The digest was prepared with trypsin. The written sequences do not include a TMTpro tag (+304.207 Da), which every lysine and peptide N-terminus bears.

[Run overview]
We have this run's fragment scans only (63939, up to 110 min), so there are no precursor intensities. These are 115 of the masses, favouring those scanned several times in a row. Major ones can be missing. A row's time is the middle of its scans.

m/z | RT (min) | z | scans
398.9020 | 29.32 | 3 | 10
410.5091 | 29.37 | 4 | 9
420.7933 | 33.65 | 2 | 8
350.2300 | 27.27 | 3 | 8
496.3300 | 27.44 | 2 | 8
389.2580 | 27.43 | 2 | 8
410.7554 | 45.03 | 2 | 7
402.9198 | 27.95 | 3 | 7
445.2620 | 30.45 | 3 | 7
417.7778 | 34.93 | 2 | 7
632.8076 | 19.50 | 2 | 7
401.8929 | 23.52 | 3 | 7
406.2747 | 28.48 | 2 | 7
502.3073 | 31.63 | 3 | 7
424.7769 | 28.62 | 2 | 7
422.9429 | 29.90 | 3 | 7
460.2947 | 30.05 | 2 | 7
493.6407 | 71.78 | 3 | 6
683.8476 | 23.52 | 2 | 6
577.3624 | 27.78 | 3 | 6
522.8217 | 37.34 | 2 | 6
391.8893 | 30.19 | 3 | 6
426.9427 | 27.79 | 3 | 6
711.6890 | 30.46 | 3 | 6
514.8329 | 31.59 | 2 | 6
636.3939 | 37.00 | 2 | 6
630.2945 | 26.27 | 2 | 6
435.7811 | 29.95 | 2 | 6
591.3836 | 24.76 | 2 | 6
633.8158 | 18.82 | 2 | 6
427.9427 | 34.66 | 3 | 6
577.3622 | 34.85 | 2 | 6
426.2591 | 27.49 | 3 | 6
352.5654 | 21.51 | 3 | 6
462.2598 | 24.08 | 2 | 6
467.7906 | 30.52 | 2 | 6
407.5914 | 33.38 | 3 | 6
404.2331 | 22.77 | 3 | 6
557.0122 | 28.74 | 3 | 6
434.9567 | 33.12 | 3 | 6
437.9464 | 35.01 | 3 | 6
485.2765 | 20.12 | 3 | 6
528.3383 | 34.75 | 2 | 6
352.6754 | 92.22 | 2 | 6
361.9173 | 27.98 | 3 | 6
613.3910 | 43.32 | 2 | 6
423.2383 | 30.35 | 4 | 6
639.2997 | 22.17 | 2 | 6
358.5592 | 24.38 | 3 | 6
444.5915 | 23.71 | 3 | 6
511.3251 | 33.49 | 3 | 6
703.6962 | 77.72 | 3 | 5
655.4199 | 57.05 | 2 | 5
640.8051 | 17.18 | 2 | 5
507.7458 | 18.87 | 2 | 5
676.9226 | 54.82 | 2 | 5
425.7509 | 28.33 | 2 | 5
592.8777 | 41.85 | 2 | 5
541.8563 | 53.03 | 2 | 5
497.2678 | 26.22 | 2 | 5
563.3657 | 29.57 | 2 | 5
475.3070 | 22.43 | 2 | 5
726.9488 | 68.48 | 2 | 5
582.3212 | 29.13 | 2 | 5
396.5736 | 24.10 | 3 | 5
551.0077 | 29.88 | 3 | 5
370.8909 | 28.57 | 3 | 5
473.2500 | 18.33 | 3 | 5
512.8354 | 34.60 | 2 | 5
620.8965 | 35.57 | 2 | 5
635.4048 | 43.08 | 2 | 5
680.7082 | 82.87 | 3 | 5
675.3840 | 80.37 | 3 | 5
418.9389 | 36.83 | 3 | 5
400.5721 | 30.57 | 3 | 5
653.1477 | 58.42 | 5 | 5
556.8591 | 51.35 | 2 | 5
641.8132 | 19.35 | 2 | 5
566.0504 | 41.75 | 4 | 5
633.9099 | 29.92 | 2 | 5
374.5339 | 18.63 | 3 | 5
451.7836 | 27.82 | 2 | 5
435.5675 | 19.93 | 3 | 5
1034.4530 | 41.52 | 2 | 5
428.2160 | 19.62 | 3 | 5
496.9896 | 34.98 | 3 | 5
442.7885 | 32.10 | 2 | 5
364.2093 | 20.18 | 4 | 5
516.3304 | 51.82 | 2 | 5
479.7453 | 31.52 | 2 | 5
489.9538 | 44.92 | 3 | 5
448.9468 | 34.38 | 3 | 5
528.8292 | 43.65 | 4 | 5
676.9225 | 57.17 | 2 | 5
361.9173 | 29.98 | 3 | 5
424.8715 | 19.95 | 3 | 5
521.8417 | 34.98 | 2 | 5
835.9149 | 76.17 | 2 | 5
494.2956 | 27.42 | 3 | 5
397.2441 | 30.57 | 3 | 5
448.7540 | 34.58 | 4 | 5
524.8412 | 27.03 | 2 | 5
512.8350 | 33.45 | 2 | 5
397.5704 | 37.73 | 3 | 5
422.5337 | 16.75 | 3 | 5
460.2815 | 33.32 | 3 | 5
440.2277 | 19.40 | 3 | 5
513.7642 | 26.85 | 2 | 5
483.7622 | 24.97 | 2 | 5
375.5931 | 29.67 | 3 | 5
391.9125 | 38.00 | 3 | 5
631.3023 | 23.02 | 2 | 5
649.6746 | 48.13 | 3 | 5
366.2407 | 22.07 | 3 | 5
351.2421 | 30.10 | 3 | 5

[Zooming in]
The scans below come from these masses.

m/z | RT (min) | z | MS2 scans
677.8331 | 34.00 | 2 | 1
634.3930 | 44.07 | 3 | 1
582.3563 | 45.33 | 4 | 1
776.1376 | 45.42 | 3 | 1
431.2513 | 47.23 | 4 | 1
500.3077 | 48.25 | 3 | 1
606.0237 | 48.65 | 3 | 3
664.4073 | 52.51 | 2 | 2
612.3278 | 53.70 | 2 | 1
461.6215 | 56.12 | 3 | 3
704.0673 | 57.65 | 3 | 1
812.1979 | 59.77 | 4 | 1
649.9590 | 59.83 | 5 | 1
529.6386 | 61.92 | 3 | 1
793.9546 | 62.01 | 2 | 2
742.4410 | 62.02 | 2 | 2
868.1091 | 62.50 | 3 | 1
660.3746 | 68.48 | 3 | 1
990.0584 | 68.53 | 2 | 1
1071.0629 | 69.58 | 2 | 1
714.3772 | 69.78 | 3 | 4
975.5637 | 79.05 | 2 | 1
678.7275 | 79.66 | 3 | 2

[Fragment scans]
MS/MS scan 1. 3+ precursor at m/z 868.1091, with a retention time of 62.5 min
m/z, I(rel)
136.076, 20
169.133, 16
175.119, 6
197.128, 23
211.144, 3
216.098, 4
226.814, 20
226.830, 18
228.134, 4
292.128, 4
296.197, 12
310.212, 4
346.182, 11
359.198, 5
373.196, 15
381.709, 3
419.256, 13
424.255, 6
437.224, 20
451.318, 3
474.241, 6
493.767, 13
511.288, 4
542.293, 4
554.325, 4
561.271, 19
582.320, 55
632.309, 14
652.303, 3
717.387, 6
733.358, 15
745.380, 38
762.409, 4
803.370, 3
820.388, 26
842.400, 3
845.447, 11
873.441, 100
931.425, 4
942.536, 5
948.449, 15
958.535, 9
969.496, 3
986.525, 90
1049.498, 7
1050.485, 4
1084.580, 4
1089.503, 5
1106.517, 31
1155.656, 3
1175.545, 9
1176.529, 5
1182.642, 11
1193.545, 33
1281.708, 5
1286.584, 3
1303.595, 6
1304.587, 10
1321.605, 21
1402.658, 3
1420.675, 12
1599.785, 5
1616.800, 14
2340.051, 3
Proposed peptide: NYYQLPVVQSGTQSTASQGNR
Chance of being right: 99%
Alternatives: none
Peak labels:
136.076  imm. Y
169.133  internal PV-28
175.119  y1
197.128  internal PV
211.144  internal LP
216.098  internal QS
228.134  internal VQ
292.128  internal YQ
296.197  internal PVV
310.212  internal LPV
346.182  y3
419.256  b1
424.255  internal PVVQ
474.241  y4
511.288  internal PVVQS
554.325  a2
561.271  y5
582.320  b2
632.309  y6
652.303  y13-18(2+)
717.387  a3
733.358  y7
745.380  b3
803.370  y8-17
820.388  y8
845.447  a4
873.441  b4
931.425  y9-17
948.449  y9
958.535  a5
969.496  b5-17
986.525  b5
1049.498  y10
1106.517  y11
1175.545  y12-18
1176.529  y12-17
1182.642  b7
1193.545  y12
1281.708  b8
1303.595  y13-18
1304.587  y13-17
1321.605  y13
1402.658  y14-18
1420.675  y14
1616.800  y16

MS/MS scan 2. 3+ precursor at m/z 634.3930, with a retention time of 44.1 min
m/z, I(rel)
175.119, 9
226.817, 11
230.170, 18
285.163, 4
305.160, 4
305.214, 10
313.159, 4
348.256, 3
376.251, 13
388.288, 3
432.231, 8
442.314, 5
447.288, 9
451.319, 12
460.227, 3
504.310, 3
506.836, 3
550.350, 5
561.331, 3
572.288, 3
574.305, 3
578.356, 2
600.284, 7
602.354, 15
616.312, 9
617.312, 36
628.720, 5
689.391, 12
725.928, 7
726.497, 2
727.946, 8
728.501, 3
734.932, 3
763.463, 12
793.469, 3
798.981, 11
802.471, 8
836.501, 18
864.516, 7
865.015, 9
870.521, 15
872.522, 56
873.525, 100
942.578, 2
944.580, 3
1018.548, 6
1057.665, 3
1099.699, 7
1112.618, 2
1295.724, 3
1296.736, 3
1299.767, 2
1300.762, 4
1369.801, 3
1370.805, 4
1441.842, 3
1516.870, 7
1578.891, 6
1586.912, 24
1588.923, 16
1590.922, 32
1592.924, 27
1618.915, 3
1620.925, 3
Proposed peptide: AAGGQLSEKK
Chance of being right: 99%
Alternatives: none
Peak labels:
305.214  whole tag
348.256  a1
376.251  b1
442.314  y2(2+)
447.288  b2
451.319  y1
504.310  b3
506.836  y3(2+)
550.350  y4(2+)
561.331  b4
628.720  precursor-17(3+)
689.391  b5
725.928  b9(2+)
727.946  y8(2+)
763.463  y9(2+)
802.471  b6
1018.548  b8
1099.699  y4

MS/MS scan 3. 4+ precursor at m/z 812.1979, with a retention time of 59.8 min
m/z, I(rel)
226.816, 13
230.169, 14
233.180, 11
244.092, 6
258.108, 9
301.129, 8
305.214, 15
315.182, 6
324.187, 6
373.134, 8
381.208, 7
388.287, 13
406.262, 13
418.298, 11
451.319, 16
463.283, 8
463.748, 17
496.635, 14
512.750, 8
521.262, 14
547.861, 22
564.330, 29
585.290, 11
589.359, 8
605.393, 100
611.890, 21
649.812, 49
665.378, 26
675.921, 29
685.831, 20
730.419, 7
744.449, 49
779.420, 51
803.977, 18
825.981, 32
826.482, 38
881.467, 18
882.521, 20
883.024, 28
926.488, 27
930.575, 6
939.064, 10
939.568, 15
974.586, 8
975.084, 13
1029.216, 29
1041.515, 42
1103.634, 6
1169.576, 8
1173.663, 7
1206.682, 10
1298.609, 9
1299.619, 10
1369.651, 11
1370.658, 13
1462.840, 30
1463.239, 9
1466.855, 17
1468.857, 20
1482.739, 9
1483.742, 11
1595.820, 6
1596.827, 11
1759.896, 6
Proposed peptide: TGTTNFDQEALLYHQQGKPGK
Chance of being right: 99%
Alternatives: none
Peak labels:
244.092  internal DQ
258.108  internal QE
301.129  internal YH
305.214  whole tag
373.134  internal DQE
406.262  b1
451.319  y1
463.283  b2
496.635  y8(3+)
547.861  y5(2+)
564.330  b3
605.393  y3
611.890  y6(2+)
665.378  b4
675.921  y7(2+)
744.449  y8(2+)
779.420  b5
825.981  y9(2+)
826.482  y9(2+)+i
882.521  y10(2+)
883.024  y10(2+)+i
926.488  b6
939.064  y11(2+)
939.568  y11(2+)+i
974.586  y12(2+)
975.084  y12(2+)+i
1041.515  b7
1169.576  b8
1298.609  b9
1299.619  b9+i
1369.651  b10
1370.658  b10+i
1482.739  b11
1483.742  b11+i
1595.820  b12
1596.827  b12+i

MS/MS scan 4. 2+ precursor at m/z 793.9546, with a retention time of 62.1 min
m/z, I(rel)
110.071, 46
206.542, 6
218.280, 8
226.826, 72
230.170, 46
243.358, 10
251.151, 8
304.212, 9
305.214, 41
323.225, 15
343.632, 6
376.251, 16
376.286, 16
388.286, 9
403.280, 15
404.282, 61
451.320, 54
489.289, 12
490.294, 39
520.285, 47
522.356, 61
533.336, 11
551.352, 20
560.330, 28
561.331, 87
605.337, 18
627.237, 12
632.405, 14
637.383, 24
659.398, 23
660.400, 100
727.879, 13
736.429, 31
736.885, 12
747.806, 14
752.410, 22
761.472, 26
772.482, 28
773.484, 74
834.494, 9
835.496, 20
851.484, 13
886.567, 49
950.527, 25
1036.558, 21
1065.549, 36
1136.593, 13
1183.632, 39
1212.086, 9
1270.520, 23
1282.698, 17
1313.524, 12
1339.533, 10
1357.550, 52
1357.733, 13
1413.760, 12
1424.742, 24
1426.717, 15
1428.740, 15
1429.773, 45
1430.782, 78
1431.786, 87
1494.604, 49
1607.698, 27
Proposed peptide: VFGQVDDAK
Chance of being right: 99%
Alternatives: none
Peak labels:
305.214  whole tag
376.286  a1
404.282  b1
451.320  y1
522.356  y2
533.336  b2-18
551.352  b2
637.383  y3
736.429  b4
752.410  y4
835.496  b5
851.484  y5
950.527  b6
1036.558  y7
1065.549  b7
1136.593  b8
1183.632  y8

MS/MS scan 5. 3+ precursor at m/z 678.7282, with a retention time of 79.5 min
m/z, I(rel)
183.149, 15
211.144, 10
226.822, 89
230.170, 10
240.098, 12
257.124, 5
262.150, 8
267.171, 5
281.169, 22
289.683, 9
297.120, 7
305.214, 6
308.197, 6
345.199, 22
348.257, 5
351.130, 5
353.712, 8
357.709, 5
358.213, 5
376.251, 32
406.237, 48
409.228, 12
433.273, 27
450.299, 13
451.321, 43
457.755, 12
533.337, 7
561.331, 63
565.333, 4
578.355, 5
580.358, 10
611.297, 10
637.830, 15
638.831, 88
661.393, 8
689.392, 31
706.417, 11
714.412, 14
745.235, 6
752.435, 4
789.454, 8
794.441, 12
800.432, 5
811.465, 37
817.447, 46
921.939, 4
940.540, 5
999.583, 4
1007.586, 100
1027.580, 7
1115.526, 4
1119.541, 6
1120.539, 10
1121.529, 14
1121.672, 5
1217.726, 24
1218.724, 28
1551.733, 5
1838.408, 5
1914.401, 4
Proposed peptide: AGQQQPLPVPPLLESR
Chance of being right: 99%
Alternatives: none
Peak labels:
183.149  internal PL-28
211.144  internal PL
257.124  internal QQ
262.150  y2
305.214  whole tag
308.197  internal PLP
348.257  a1
357.709  y6(2+)
376.251  b1
406.237  y7(2+)
433.273  b2
533.337  a3
561.331  b3
661.393  a4
689.392  b4
714.412  y6
789.454  a5
794.441  y7-17
811.465  y7
817.447  b5
999.583  a7
1007.586  y9
1027.580  b7
1217.726  y11
1218.724  y11+i

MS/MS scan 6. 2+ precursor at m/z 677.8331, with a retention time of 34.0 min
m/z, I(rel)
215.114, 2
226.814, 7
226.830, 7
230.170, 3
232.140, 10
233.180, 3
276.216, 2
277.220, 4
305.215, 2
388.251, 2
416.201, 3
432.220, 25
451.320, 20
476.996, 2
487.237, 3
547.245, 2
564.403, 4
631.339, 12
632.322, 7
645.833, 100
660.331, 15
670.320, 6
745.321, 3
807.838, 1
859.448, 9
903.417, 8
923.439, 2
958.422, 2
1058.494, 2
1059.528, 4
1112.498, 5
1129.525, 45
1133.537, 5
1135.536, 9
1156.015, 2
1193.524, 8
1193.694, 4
Proposed peptide: M[Oxidation]GADIDAEGR
Chance of being right: 99%
Alternatives: none
Peak labels:
215.114  y2-17
232.140  y2
305.215  whole tag
432.220  y4
547.245  y5
631.339  b4-64
645.833  precursor-64(2+)
660.331  y6
859.448  b6-64
903.417  y9
923.439  b6
1059.528  b8-64

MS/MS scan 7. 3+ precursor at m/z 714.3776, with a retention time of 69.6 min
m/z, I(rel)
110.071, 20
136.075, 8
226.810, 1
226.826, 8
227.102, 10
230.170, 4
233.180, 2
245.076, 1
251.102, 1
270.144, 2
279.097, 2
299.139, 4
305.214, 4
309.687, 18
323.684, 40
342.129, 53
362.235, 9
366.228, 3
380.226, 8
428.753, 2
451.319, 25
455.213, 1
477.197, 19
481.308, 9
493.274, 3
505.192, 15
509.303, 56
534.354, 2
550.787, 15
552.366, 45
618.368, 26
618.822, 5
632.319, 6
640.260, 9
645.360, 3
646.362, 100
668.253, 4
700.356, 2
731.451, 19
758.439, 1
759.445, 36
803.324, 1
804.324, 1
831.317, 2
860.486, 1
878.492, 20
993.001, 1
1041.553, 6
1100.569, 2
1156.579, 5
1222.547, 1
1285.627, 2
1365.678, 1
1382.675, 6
Proposed peptide: GFHIPEDYYYTK
Chance of being right: 99%
Alternatives: none
Peak labels:
110.071  imm. H
136.075  imm. Y
227.102  internal PE
245.076  internal ED
251.102  internal DY-28
279.097  internal DY
305.214  whole tag
323.684  b3(2+)
342.129  internal PED
362.235  b1
380.226  b4(2+)
428.753  b5(2+)
451.319  y1
455.213  internal IPED
481.308  a2
493.274  b6(2+)
505.192  internal PEDY
509.303  b2
534.354  y2-18
550.787  b7(2+)
552.366  y2
618.368  a3
632.319  b8(2+)
646.362  b3
668.253  internal PEDYY
731.451  a4
759.445  b4
831.317  internal PEDYYY
860.486  y4-18
878.492  y4
1041.553  y5
1100.569  b7
1156.579  y6
1285.627  y7
1382.675  y8

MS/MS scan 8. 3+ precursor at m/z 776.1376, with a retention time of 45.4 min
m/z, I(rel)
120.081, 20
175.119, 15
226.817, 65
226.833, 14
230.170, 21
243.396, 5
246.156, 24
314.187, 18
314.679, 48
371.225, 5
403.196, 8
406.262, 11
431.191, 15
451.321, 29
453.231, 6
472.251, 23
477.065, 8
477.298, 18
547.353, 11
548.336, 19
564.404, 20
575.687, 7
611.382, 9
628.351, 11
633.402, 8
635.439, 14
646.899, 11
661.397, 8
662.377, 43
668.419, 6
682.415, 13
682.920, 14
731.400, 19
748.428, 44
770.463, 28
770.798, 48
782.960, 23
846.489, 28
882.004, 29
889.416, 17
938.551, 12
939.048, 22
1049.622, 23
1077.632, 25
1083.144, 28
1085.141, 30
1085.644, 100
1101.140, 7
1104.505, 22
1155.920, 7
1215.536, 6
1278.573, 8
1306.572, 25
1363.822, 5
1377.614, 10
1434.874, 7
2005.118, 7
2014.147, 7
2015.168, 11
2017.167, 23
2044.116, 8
Proposed peptide: RKAEQAAAEQALK
Chance of being right: 99%
Alternatives: none
Peak labels:
451.321  y1
547.353  b4(2+)
564.404  y2
611.382  b5(2+)
635.439  y3
646.899  b6(2+)
682.415  b7(2+)
682.920  b7(2+)+i
770.463  precursor-17(3+)
770.798  precursor-17(3+)+i
846.489  b10(2+)
882.004  b11(2+)
938.551  b12(2+)
939.048  b12(2+)+i
1363.822  b7
1434.874  b8

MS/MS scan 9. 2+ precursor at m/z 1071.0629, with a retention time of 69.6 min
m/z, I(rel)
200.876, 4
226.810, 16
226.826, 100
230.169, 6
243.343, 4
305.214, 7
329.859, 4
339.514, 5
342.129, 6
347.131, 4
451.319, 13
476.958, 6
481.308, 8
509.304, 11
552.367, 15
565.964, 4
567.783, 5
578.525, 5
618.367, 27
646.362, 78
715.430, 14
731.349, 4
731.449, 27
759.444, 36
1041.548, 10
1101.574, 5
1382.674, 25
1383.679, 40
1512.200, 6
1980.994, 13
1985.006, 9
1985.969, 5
Same neutral mass as scan 7, at another charge and at about the same time. The peaks in common include scan 7's b2, b3, b4, y1, y2, y5 and y8.
Proposed peptide: GFHIPEDYYYTK
Chance of being right: 99%
Alternatives: none
Peak labels:
305.214  whole tag
342.129  internal PED
451.319  y1
481.308  a2
509.304  b2
552.367  y2
618.367  a3
646.362  b3
715.430  y3
731.449  a4
759.444  b4
1041.548  y5
1382.674  y8
1383.679  y8+i

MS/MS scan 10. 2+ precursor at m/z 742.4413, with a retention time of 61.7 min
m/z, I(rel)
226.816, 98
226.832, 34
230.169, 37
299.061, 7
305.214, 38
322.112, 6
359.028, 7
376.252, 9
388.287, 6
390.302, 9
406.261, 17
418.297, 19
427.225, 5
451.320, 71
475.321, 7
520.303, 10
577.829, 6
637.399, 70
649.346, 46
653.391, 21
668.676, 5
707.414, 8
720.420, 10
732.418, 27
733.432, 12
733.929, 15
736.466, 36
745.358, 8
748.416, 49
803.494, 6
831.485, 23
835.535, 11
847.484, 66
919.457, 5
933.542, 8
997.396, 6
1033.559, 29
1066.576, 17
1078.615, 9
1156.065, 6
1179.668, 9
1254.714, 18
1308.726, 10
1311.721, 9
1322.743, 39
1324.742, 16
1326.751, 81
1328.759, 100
Proposed peptide: TNEVVWK
Chance of being right: 99%
Alternatives: none
Peak labels:
305.214  whole tag
406.261  b1
451.320  y1
520.303  b2
637.399  y2
649.346  b3
720.420  a4
733.432  precursor-18(2+)
733.929  precursor-17(2+)
736.466  y3
748.416  b4
835.535  y4
847.484  b5
1033.559  b6
1078.615  y6

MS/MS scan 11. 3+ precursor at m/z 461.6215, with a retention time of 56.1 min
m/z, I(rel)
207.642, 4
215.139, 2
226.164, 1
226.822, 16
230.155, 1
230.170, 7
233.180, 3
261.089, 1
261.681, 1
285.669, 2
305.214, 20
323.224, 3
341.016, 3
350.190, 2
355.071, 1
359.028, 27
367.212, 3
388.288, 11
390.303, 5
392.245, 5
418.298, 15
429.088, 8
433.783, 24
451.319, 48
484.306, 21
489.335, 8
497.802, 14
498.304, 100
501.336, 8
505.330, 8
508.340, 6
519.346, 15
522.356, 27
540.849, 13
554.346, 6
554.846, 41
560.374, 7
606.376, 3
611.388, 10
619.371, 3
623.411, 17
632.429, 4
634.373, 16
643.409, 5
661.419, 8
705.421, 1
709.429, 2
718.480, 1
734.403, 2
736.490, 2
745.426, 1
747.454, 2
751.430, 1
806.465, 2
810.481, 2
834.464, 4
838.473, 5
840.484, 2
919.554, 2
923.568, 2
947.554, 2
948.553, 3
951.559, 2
Proposed peptide: SIELNAK
Chance of being right: 95%
Alternatives: none
Peak labels:
226.164  y1(2+)
261.681  y2(2+)
305.214  whole tag
392.245  b1
451.319  y1
505.330  b2
522.356  y2
606.376  a3
619.371  y3-17
634.373  b3
747.454  b4

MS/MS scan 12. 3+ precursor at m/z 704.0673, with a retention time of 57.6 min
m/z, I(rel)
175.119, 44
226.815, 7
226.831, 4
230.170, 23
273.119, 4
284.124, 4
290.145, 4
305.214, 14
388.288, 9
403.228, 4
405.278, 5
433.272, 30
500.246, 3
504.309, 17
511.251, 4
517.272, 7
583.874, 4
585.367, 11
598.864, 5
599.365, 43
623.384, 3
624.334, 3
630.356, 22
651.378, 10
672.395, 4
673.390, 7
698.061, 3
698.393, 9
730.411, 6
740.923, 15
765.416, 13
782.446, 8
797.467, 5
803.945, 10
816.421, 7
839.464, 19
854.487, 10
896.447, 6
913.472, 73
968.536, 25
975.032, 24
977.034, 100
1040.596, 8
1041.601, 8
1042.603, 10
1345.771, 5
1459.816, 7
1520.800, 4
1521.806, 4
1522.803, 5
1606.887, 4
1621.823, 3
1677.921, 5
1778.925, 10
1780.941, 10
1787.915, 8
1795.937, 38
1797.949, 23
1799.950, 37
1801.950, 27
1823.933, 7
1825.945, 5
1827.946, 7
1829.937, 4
Proposed peptide: QAFNKPGELNIDR
Chance of being right: 99%
Alternatives: none
Peak labels:
175.119  y1
273.119  y2-17
284.124  internal PGE
290.145  y2
305.214  whole tag
403.228  y3
405.278  a1
433.272  b1
500.246  y4-17
504.309  b2
511.251  internal PGELN
517.272  y4
599.365  b5(2+)
623.384  a3
624.334  internal PGELNI
630.356  y5
651.378  b3
673.390  y9(2+)
698.061  precursor-18(3+)
698.393  precursor-17(3+)
730.411  y10(2+)
740.923  b8(2+)
765.416  b4
797.467  b9(2+)
803.945  y11(2+)
816.421  y7
839.464  y12(2+)
854.487  b10(2+)
896.447  y8-17
913.472  y8
968.536  b12(2+)
1345.771  y9
1459.816  y10
1606.887  y11
1677.921  y12

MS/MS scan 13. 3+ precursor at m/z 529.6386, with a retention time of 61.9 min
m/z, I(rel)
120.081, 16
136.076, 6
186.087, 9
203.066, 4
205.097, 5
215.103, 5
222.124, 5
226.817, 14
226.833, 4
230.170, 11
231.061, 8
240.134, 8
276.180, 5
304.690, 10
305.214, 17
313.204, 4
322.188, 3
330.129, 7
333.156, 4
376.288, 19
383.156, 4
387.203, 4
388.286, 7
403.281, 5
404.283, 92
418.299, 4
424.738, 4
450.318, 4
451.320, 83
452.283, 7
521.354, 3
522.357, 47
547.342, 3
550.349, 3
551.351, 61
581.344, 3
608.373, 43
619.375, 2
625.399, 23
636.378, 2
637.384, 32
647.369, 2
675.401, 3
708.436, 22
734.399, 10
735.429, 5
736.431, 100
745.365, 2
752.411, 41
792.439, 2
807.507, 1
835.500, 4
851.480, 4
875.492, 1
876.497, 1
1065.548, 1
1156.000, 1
The same neutral mass as scan 4, at another charge and at about the same time. Recurring here: scan 4's b4, b5, b7, y1, y2, y3, y4 and y5.
Proposed peptide: VFGQVDDAK
Chance of being right: 99%
Alternatives: none
Peak labels:
120.081  imm. F
186.087  internal GQ
203.066  internal DD-28
205.097  internal FG
215.103  internal VD
231.061  internal DD
305.214  whole tag
330.129  internal VDD
333.156  internal FGQ
376.288  a1
404.283  b1
451.320  y1
522.357  y2
551.351  b2
608.373  b3
619.375  y3-18
637.384  y3
708.436  a4
734.399  y4-18
736.431  b4
752.411  y4
807.507  a5
835.500  b5
851.480  y5
1065.548  b7

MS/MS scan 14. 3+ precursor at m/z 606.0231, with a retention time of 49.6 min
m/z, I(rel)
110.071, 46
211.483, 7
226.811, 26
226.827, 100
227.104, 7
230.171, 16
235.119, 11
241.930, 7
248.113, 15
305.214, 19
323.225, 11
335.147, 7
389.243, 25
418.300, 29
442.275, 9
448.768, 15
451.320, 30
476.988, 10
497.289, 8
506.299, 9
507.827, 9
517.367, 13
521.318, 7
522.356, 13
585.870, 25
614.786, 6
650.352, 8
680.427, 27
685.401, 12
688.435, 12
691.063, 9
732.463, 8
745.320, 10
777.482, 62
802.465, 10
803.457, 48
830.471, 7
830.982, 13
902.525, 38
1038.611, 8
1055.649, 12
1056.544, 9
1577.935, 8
Proposed peptide: IVGNN[Deamidated]VHPGTAK
Chance of being right: 98%
Alternatives: none
Peak labels:
110.071  imm. H
235.119  internal HP
305.214  whole tag
389.243  y5(2+)
418.300  b1
448.768  y6-18(2+)
451.320  y1
517.367  b2
522.356  y2
650.352  y10(2+)
680.427  y4
688.435  b4
777.482  y5
803.457  b5
902.525  b6

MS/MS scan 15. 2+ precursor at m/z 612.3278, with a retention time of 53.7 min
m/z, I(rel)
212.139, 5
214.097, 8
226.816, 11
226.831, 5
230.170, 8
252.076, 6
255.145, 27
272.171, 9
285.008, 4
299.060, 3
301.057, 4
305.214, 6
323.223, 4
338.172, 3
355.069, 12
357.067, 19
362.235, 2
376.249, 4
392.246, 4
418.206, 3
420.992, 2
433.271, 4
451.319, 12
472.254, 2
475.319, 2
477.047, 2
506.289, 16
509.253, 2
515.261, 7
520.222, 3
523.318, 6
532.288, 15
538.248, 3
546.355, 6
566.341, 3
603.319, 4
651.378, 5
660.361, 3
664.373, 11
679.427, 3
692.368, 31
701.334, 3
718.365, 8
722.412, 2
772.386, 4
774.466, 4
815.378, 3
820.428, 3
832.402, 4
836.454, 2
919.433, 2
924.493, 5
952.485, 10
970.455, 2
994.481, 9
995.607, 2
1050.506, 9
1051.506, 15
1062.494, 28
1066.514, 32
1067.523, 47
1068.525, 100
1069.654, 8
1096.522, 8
Proposed peptide: SNWPYPR
Chance of being right: 95%
Alternatives: none
Peak labels:
255.145  y2-17
272.171  y2
305.214  whole tag
392.246  b1
418.206  y3-17
506.289  b2
515.261  y4-17
532.288  y4
603.319  precursor-18(2+)
664.373  a3
692.368  b3
701.334  y5-17
718.365  y5
772.386  b4-17
815.378  y6-17
832.402  y6
924.493  a5
952.485  b5

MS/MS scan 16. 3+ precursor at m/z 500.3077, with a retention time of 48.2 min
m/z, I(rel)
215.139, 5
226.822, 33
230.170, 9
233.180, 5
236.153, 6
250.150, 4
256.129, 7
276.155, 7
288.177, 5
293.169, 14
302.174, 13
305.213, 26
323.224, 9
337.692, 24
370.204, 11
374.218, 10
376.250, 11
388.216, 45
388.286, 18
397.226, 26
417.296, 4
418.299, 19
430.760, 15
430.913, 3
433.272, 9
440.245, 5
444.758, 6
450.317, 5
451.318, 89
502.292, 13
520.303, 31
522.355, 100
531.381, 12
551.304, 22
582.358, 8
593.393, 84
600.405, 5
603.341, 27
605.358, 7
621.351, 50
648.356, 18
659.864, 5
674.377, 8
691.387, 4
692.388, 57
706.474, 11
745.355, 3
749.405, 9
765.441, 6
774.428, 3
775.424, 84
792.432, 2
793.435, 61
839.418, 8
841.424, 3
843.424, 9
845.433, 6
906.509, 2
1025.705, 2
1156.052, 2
Proposed peptide: AGSTATLAAK
Chance of being right: 99%
Alternatives: none
Peak labels:
215.139  internal TL
305.213  whole tag
376.250  b1
433.272  b2
451.318  y1
502.292  b3-18
520.303  b3
522.355  y2
593.393  y3
603.341  b4-18
621.351  b4
674.377  b5-18
692.388  b5
706.474  y4
765.441  a6
775.424  b6-18
793.435  b6

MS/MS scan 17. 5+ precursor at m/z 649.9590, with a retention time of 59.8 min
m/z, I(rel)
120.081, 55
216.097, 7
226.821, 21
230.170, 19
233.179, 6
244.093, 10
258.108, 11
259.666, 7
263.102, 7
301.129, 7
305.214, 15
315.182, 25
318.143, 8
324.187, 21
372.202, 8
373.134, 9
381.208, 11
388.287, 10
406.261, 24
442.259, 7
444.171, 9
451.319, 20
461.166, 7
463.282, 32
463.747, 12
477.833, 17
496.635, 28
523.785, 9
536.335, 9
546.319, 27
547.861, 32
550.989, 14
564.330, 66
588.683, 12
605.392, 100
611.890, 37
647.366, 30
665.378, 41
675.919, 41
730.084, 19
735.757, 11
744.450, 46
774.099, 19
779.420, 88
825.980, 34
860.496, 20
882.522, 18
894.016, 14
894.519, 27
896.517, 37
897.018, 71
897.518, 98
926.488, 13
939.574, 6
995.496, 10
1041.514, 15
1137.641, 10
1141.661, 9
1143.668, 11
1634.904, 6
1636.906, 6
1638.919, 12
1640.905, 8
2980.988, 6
The same neutral mass as scan 3, at another charge and at about the same time. Recurring here: that scan's y3, y5(2+), y6(2+), y7(2+), y8(2+), y8(3+), y9(2+) and y10(2+).
Proposed peptide: TGTTNFDQEALLYHQQGKPGK
Chance of being right: 99%
Alternatives: none
Peak labels:
120.081  imm. F
216.097  internal TN
244.093  internal DQ
258.108  internal QE
263.102  internal FD
301.129  internal YH
305.214  whole tag
373.134  internal DQE
406.261  b1
444.171  internal DQEA
451.319  y1
463.282  b2
496.635  y8(3+)
536.335  a3
546.319  b3-18
547.861  y5(2+)
550.989  y9(3+)
564.330  b3
588.683  y10(3+)
605.392  y3
611.890  y6(2+)
647.366  b4-18
665.378  b4
675.919  y7(2+)
735.757  y14(3+)
744.450  y8(2+)
774.099  y15(3+)
779.420  b5
825.980  y9(2+)
882.522  y10(2+)
926.488  b6
1041.514  b7

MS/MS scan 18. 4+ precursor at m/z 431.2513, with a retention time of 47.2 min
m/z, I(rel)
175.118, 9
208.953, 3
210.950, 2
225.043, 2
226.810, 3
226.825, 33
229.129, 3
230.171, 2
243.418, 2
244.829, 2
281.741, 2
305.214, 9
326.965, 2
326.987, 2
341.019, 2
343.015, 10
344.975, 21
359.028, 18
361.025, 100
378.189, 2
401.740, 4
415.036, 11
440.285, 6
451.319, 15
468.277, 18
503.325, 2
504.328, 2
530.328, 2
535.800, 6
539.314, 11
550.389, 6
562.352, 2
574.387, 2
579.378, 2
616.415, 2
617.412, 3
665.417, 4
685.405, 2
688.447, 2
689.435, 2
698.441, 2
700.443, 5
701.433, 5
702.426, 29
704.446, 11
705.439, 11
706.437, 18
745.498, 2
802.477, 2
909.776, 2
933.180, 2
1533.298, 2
Proposed peptide: unassigned

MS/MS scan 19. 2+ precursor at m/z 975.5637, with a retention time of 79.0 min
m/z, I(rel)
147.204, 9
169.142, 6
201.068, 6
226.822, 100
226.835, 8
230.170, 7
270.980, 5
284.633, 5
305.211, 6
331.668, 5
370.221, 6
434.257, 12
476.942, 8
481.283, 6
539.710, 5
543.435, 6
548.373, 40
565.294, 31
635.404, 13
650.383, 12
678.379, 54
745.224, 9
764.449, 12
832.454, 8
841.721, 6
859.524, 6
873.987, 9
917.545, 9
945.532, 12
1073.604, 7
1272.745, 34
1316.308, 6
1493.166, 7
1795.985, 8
Proposed peptide: EMLPGIQLESPK
Chance of being right: 99%
Alternatives: none
Peak labels:
434.257  b1
548.373  y2
565.294  b2
635.404  y3
650.383  a3
678.379  b3
764.449  y4
832.454  b5
859.524  y5-18
917.545  a6
945.532  b6
1073.604  b7
1272.745  y9

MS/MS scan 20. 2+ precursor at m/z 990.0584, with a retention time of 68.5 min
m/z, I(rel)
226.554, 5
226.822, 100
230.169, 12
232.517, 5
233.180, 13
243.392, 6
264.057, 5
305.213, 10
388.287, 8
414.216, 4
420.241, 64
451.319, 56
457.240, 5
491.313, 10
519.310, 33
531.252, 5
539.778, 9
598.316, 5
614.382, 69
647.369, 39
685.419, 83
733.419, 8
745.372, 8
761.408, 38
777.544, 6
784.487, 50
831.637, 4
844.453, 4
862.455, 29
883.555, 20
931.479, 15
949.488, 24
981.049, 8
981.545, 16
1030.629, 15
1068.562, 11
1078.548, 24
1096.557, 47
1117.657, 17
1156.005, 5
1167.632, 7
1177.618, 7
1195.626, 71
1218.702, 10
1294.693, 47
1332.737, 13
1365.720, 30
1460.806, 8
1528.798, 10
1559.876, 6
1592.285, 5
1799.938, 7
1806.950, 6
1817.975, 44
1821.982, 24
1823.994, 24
Proposed peptide: DVQNTSFVVAYK
Chance of being right: 99%
Alternatives: none
Peak labels:
305.213  whole tag
420.241  b1
451.319  y1
491.313  a2
519.310  b2
614.382  y2
647.369  b3
685.419  y3
733.419  a4
761.408  b4
784.487  y4
844.453  b5-18
862.455  b5
883.555  y5
931.479  b6-18
949.488  b6
981.049  precursor-18(2+)
981.545  precursor-17(2+)
1030.629  y6
1068.562  a7
1078.548  b7-18
1096.557  b7
1117.657  y7
1167.632  a8
1177.618  b8-18
1195.626  b8
1218.702  y8
1294.693  b9
1332.737  y9
1365.720  b10
1460.806  y10
1528.798  b11
1559.876  y11

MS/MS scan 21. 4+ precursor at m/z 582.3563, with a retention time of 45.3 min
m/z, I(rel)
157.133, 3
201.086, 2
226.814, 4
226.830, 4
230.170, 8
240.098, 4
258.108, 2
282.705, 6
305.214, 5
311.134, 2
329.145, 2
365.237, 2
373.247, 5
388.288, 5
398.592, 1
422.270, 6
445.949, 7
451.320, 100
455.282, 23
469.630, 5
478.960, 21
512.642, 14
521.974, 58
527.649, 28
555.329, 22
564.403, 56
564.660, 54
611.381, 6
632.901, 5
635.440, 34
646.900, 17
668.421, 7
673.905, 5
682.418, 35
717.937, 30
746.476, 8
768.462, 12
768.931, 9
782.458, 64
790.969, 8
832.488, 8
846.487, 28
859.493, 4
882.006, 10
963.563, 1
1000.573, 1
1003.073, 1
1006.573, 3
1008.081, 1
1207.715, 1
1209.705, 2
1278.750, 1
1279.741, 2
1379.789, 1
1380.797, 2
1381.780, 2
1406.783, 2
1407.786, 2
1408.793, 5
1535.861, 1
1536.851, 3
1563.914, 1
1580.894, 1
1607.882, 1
The same neutral mass as scan 8, in a different charge state and at about the same time. Recurring here: scan 8's b5(2+), b6(2+), b7(2+), b10(2+), b11(2+), y1, y2 and y3.
Proposed peptide: RKAEQAAAEQALK
Chance of being right: 99%
Alternatives: none
Peak labels:
201.086  internal AE
240.098  internal EQ-18
258.108  internal EQ
282.705  y2(2+)
305.214  whole tag
311.134  internal AEQ-18
329.145  internal AEQ
365.237  b4(3+)
451.320  y1
455.282  b7(3+)
478.960  b8(3+)
521.974  b9(3+)
564.403  y2
564.660  b10(3+)
611.381  b5(2+)
635.440  y3
646.900  b6(2+)
673.905  b7-17(2+)
682.418  b7(2+)
717.937  b8(2+)
746.476  y4-17
782.458  b9(2+)
846.487  b10(2+)
882.006  b11(2+)
1563.914  b9

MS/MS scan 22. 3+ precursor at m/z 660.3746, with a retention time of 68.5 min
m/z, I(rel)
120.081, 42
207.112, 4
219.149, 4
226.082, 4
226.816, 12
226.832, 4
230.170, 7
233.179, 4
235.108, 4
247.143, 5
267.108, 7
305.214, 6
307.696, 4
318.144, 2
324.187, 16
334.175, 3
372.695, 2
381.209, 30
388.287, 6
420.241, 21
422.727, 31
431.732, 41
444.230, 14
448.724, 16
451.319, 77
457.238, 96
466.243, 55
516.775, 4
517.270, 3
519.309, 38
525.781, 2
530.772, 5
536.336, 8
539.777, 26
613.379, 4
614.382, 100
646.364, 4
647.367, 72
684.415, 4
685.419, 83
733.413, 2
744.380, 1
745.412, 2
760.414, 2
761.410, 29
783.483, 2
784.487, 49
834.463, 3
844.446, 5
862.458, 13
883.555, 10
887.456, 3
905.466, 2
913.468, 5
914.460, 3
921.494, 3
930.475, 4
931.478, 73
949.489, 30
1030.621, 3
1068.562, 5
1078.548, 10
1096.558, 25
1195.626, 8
The same neutral mass as scan 20, in a different charge state and at about the same time. Recurring here: scan 20's b7, b8, y1, y2, y3, y4, y5 and y6.
Proposed peptide: DVQNTSFVVAYK
Chance of being right: 99%
Alternatives: none
Peak labels:
120.081  imm. F
207.112  internal SF-28
219.149  internal FV-28
235.108  internal SF
247.143  internal FV
305.214  whole tag
307.696  y2(2+)
334.175  internal SFV
420.241  b1
451.319  y1
519.309  b2
614.382  y2
647.367  b3
685.419  y3
733.413  a4
744.380  b4-17
761.410  b4
784.487  y4
834.463  a5
844.446  b5-18
862.458  b5
883.555  y5
921.494  a6
931.478  b6-18
949.489  b6
1030.621  y6
1068.562  a7
1078.548  b7-18
1096.558  b7
1195.626  b8

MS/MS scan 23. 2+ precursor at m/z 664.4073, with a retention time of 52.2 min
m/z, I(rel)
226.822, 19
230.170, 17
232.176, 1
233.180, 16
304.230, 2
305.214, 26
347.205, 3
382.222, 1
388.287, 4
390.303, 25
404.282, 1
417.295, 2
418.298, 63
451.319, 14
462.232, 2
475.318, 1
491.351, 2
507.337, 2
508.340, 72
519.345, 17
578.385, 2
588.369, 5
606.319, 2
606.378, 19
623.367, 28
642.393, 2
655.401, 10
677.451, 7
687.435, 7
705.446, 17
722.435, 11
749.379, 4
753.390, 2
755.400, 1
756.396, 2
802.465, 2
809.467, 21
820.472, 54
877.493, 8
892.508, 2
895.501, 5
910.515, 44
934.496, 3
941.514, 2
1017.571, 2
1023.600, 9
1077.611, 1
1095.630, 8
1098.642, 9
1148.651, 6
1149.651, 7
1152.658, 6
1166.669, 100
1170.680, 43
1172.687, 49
Proposed peptide: ITSVDGK
Chance of being right: 99%
Alternatives: none
Peak labels:
305.214  whole tag
390.303  a1
418.298  b1
451.319  y1
491.351  a2
508.340  y2
519.345  b2
578.385  a3
588.369  b3-18
606.378  b3
623.367  y3
655.401  precursor-18(2+)
677.451  a4
687.435  b4-18
705.446  b4
722.435  y4
802.465  b5-18
809.467  y5
820.472  b5
877.493  b6
892.508  y6-18
910.515  y6

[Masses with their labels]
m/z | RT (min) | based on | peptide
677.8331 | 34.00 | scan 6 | M[Oxidation]GADIDAEGR
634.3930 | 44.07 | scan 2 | AAGGQLSEKK
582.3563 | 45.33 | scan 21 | RKAEQAAAEQALK
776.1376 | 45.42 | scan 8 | RKAEQAAAEQALK
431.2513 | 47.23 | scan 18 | unassigned
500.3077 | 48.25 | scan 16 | AGSTATLAAK
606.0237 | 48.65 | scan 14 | IVGNN[Deamidated]VHPGTAK
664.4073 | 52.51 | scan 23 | ITSVDGK
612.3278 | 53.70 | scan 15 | SNWPYPR
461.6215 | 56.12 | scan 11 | SIELNAK
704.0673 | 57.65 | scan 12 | QAFNKPGELNIDR
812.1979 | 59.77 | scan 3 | TGTTNFDQEALLYHQQGKPGK
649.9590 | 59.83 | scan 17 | TGTTNFDQEALLYHQQGKPGK
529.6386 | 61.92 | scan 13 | VFGQVDDAK
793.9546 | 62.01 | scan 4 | VFGQVDDAK
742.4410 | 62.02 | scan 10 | TNEVVWK
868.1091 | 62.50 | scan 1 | NYYQLPVVQSGTQSTASQGNR
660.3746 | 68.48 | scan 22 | DVQNTSFVVAYK
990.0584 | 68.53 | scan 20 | DVQNTSFVVAYK
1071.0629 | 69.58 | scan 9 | GFHIPEDYYYTK
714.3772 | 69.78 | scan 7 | GFHIPEDYYYTK
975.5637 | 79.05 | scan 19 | EMLPGIQLESPK
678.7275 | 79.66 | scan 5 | AGQQQPLPVPPLLESR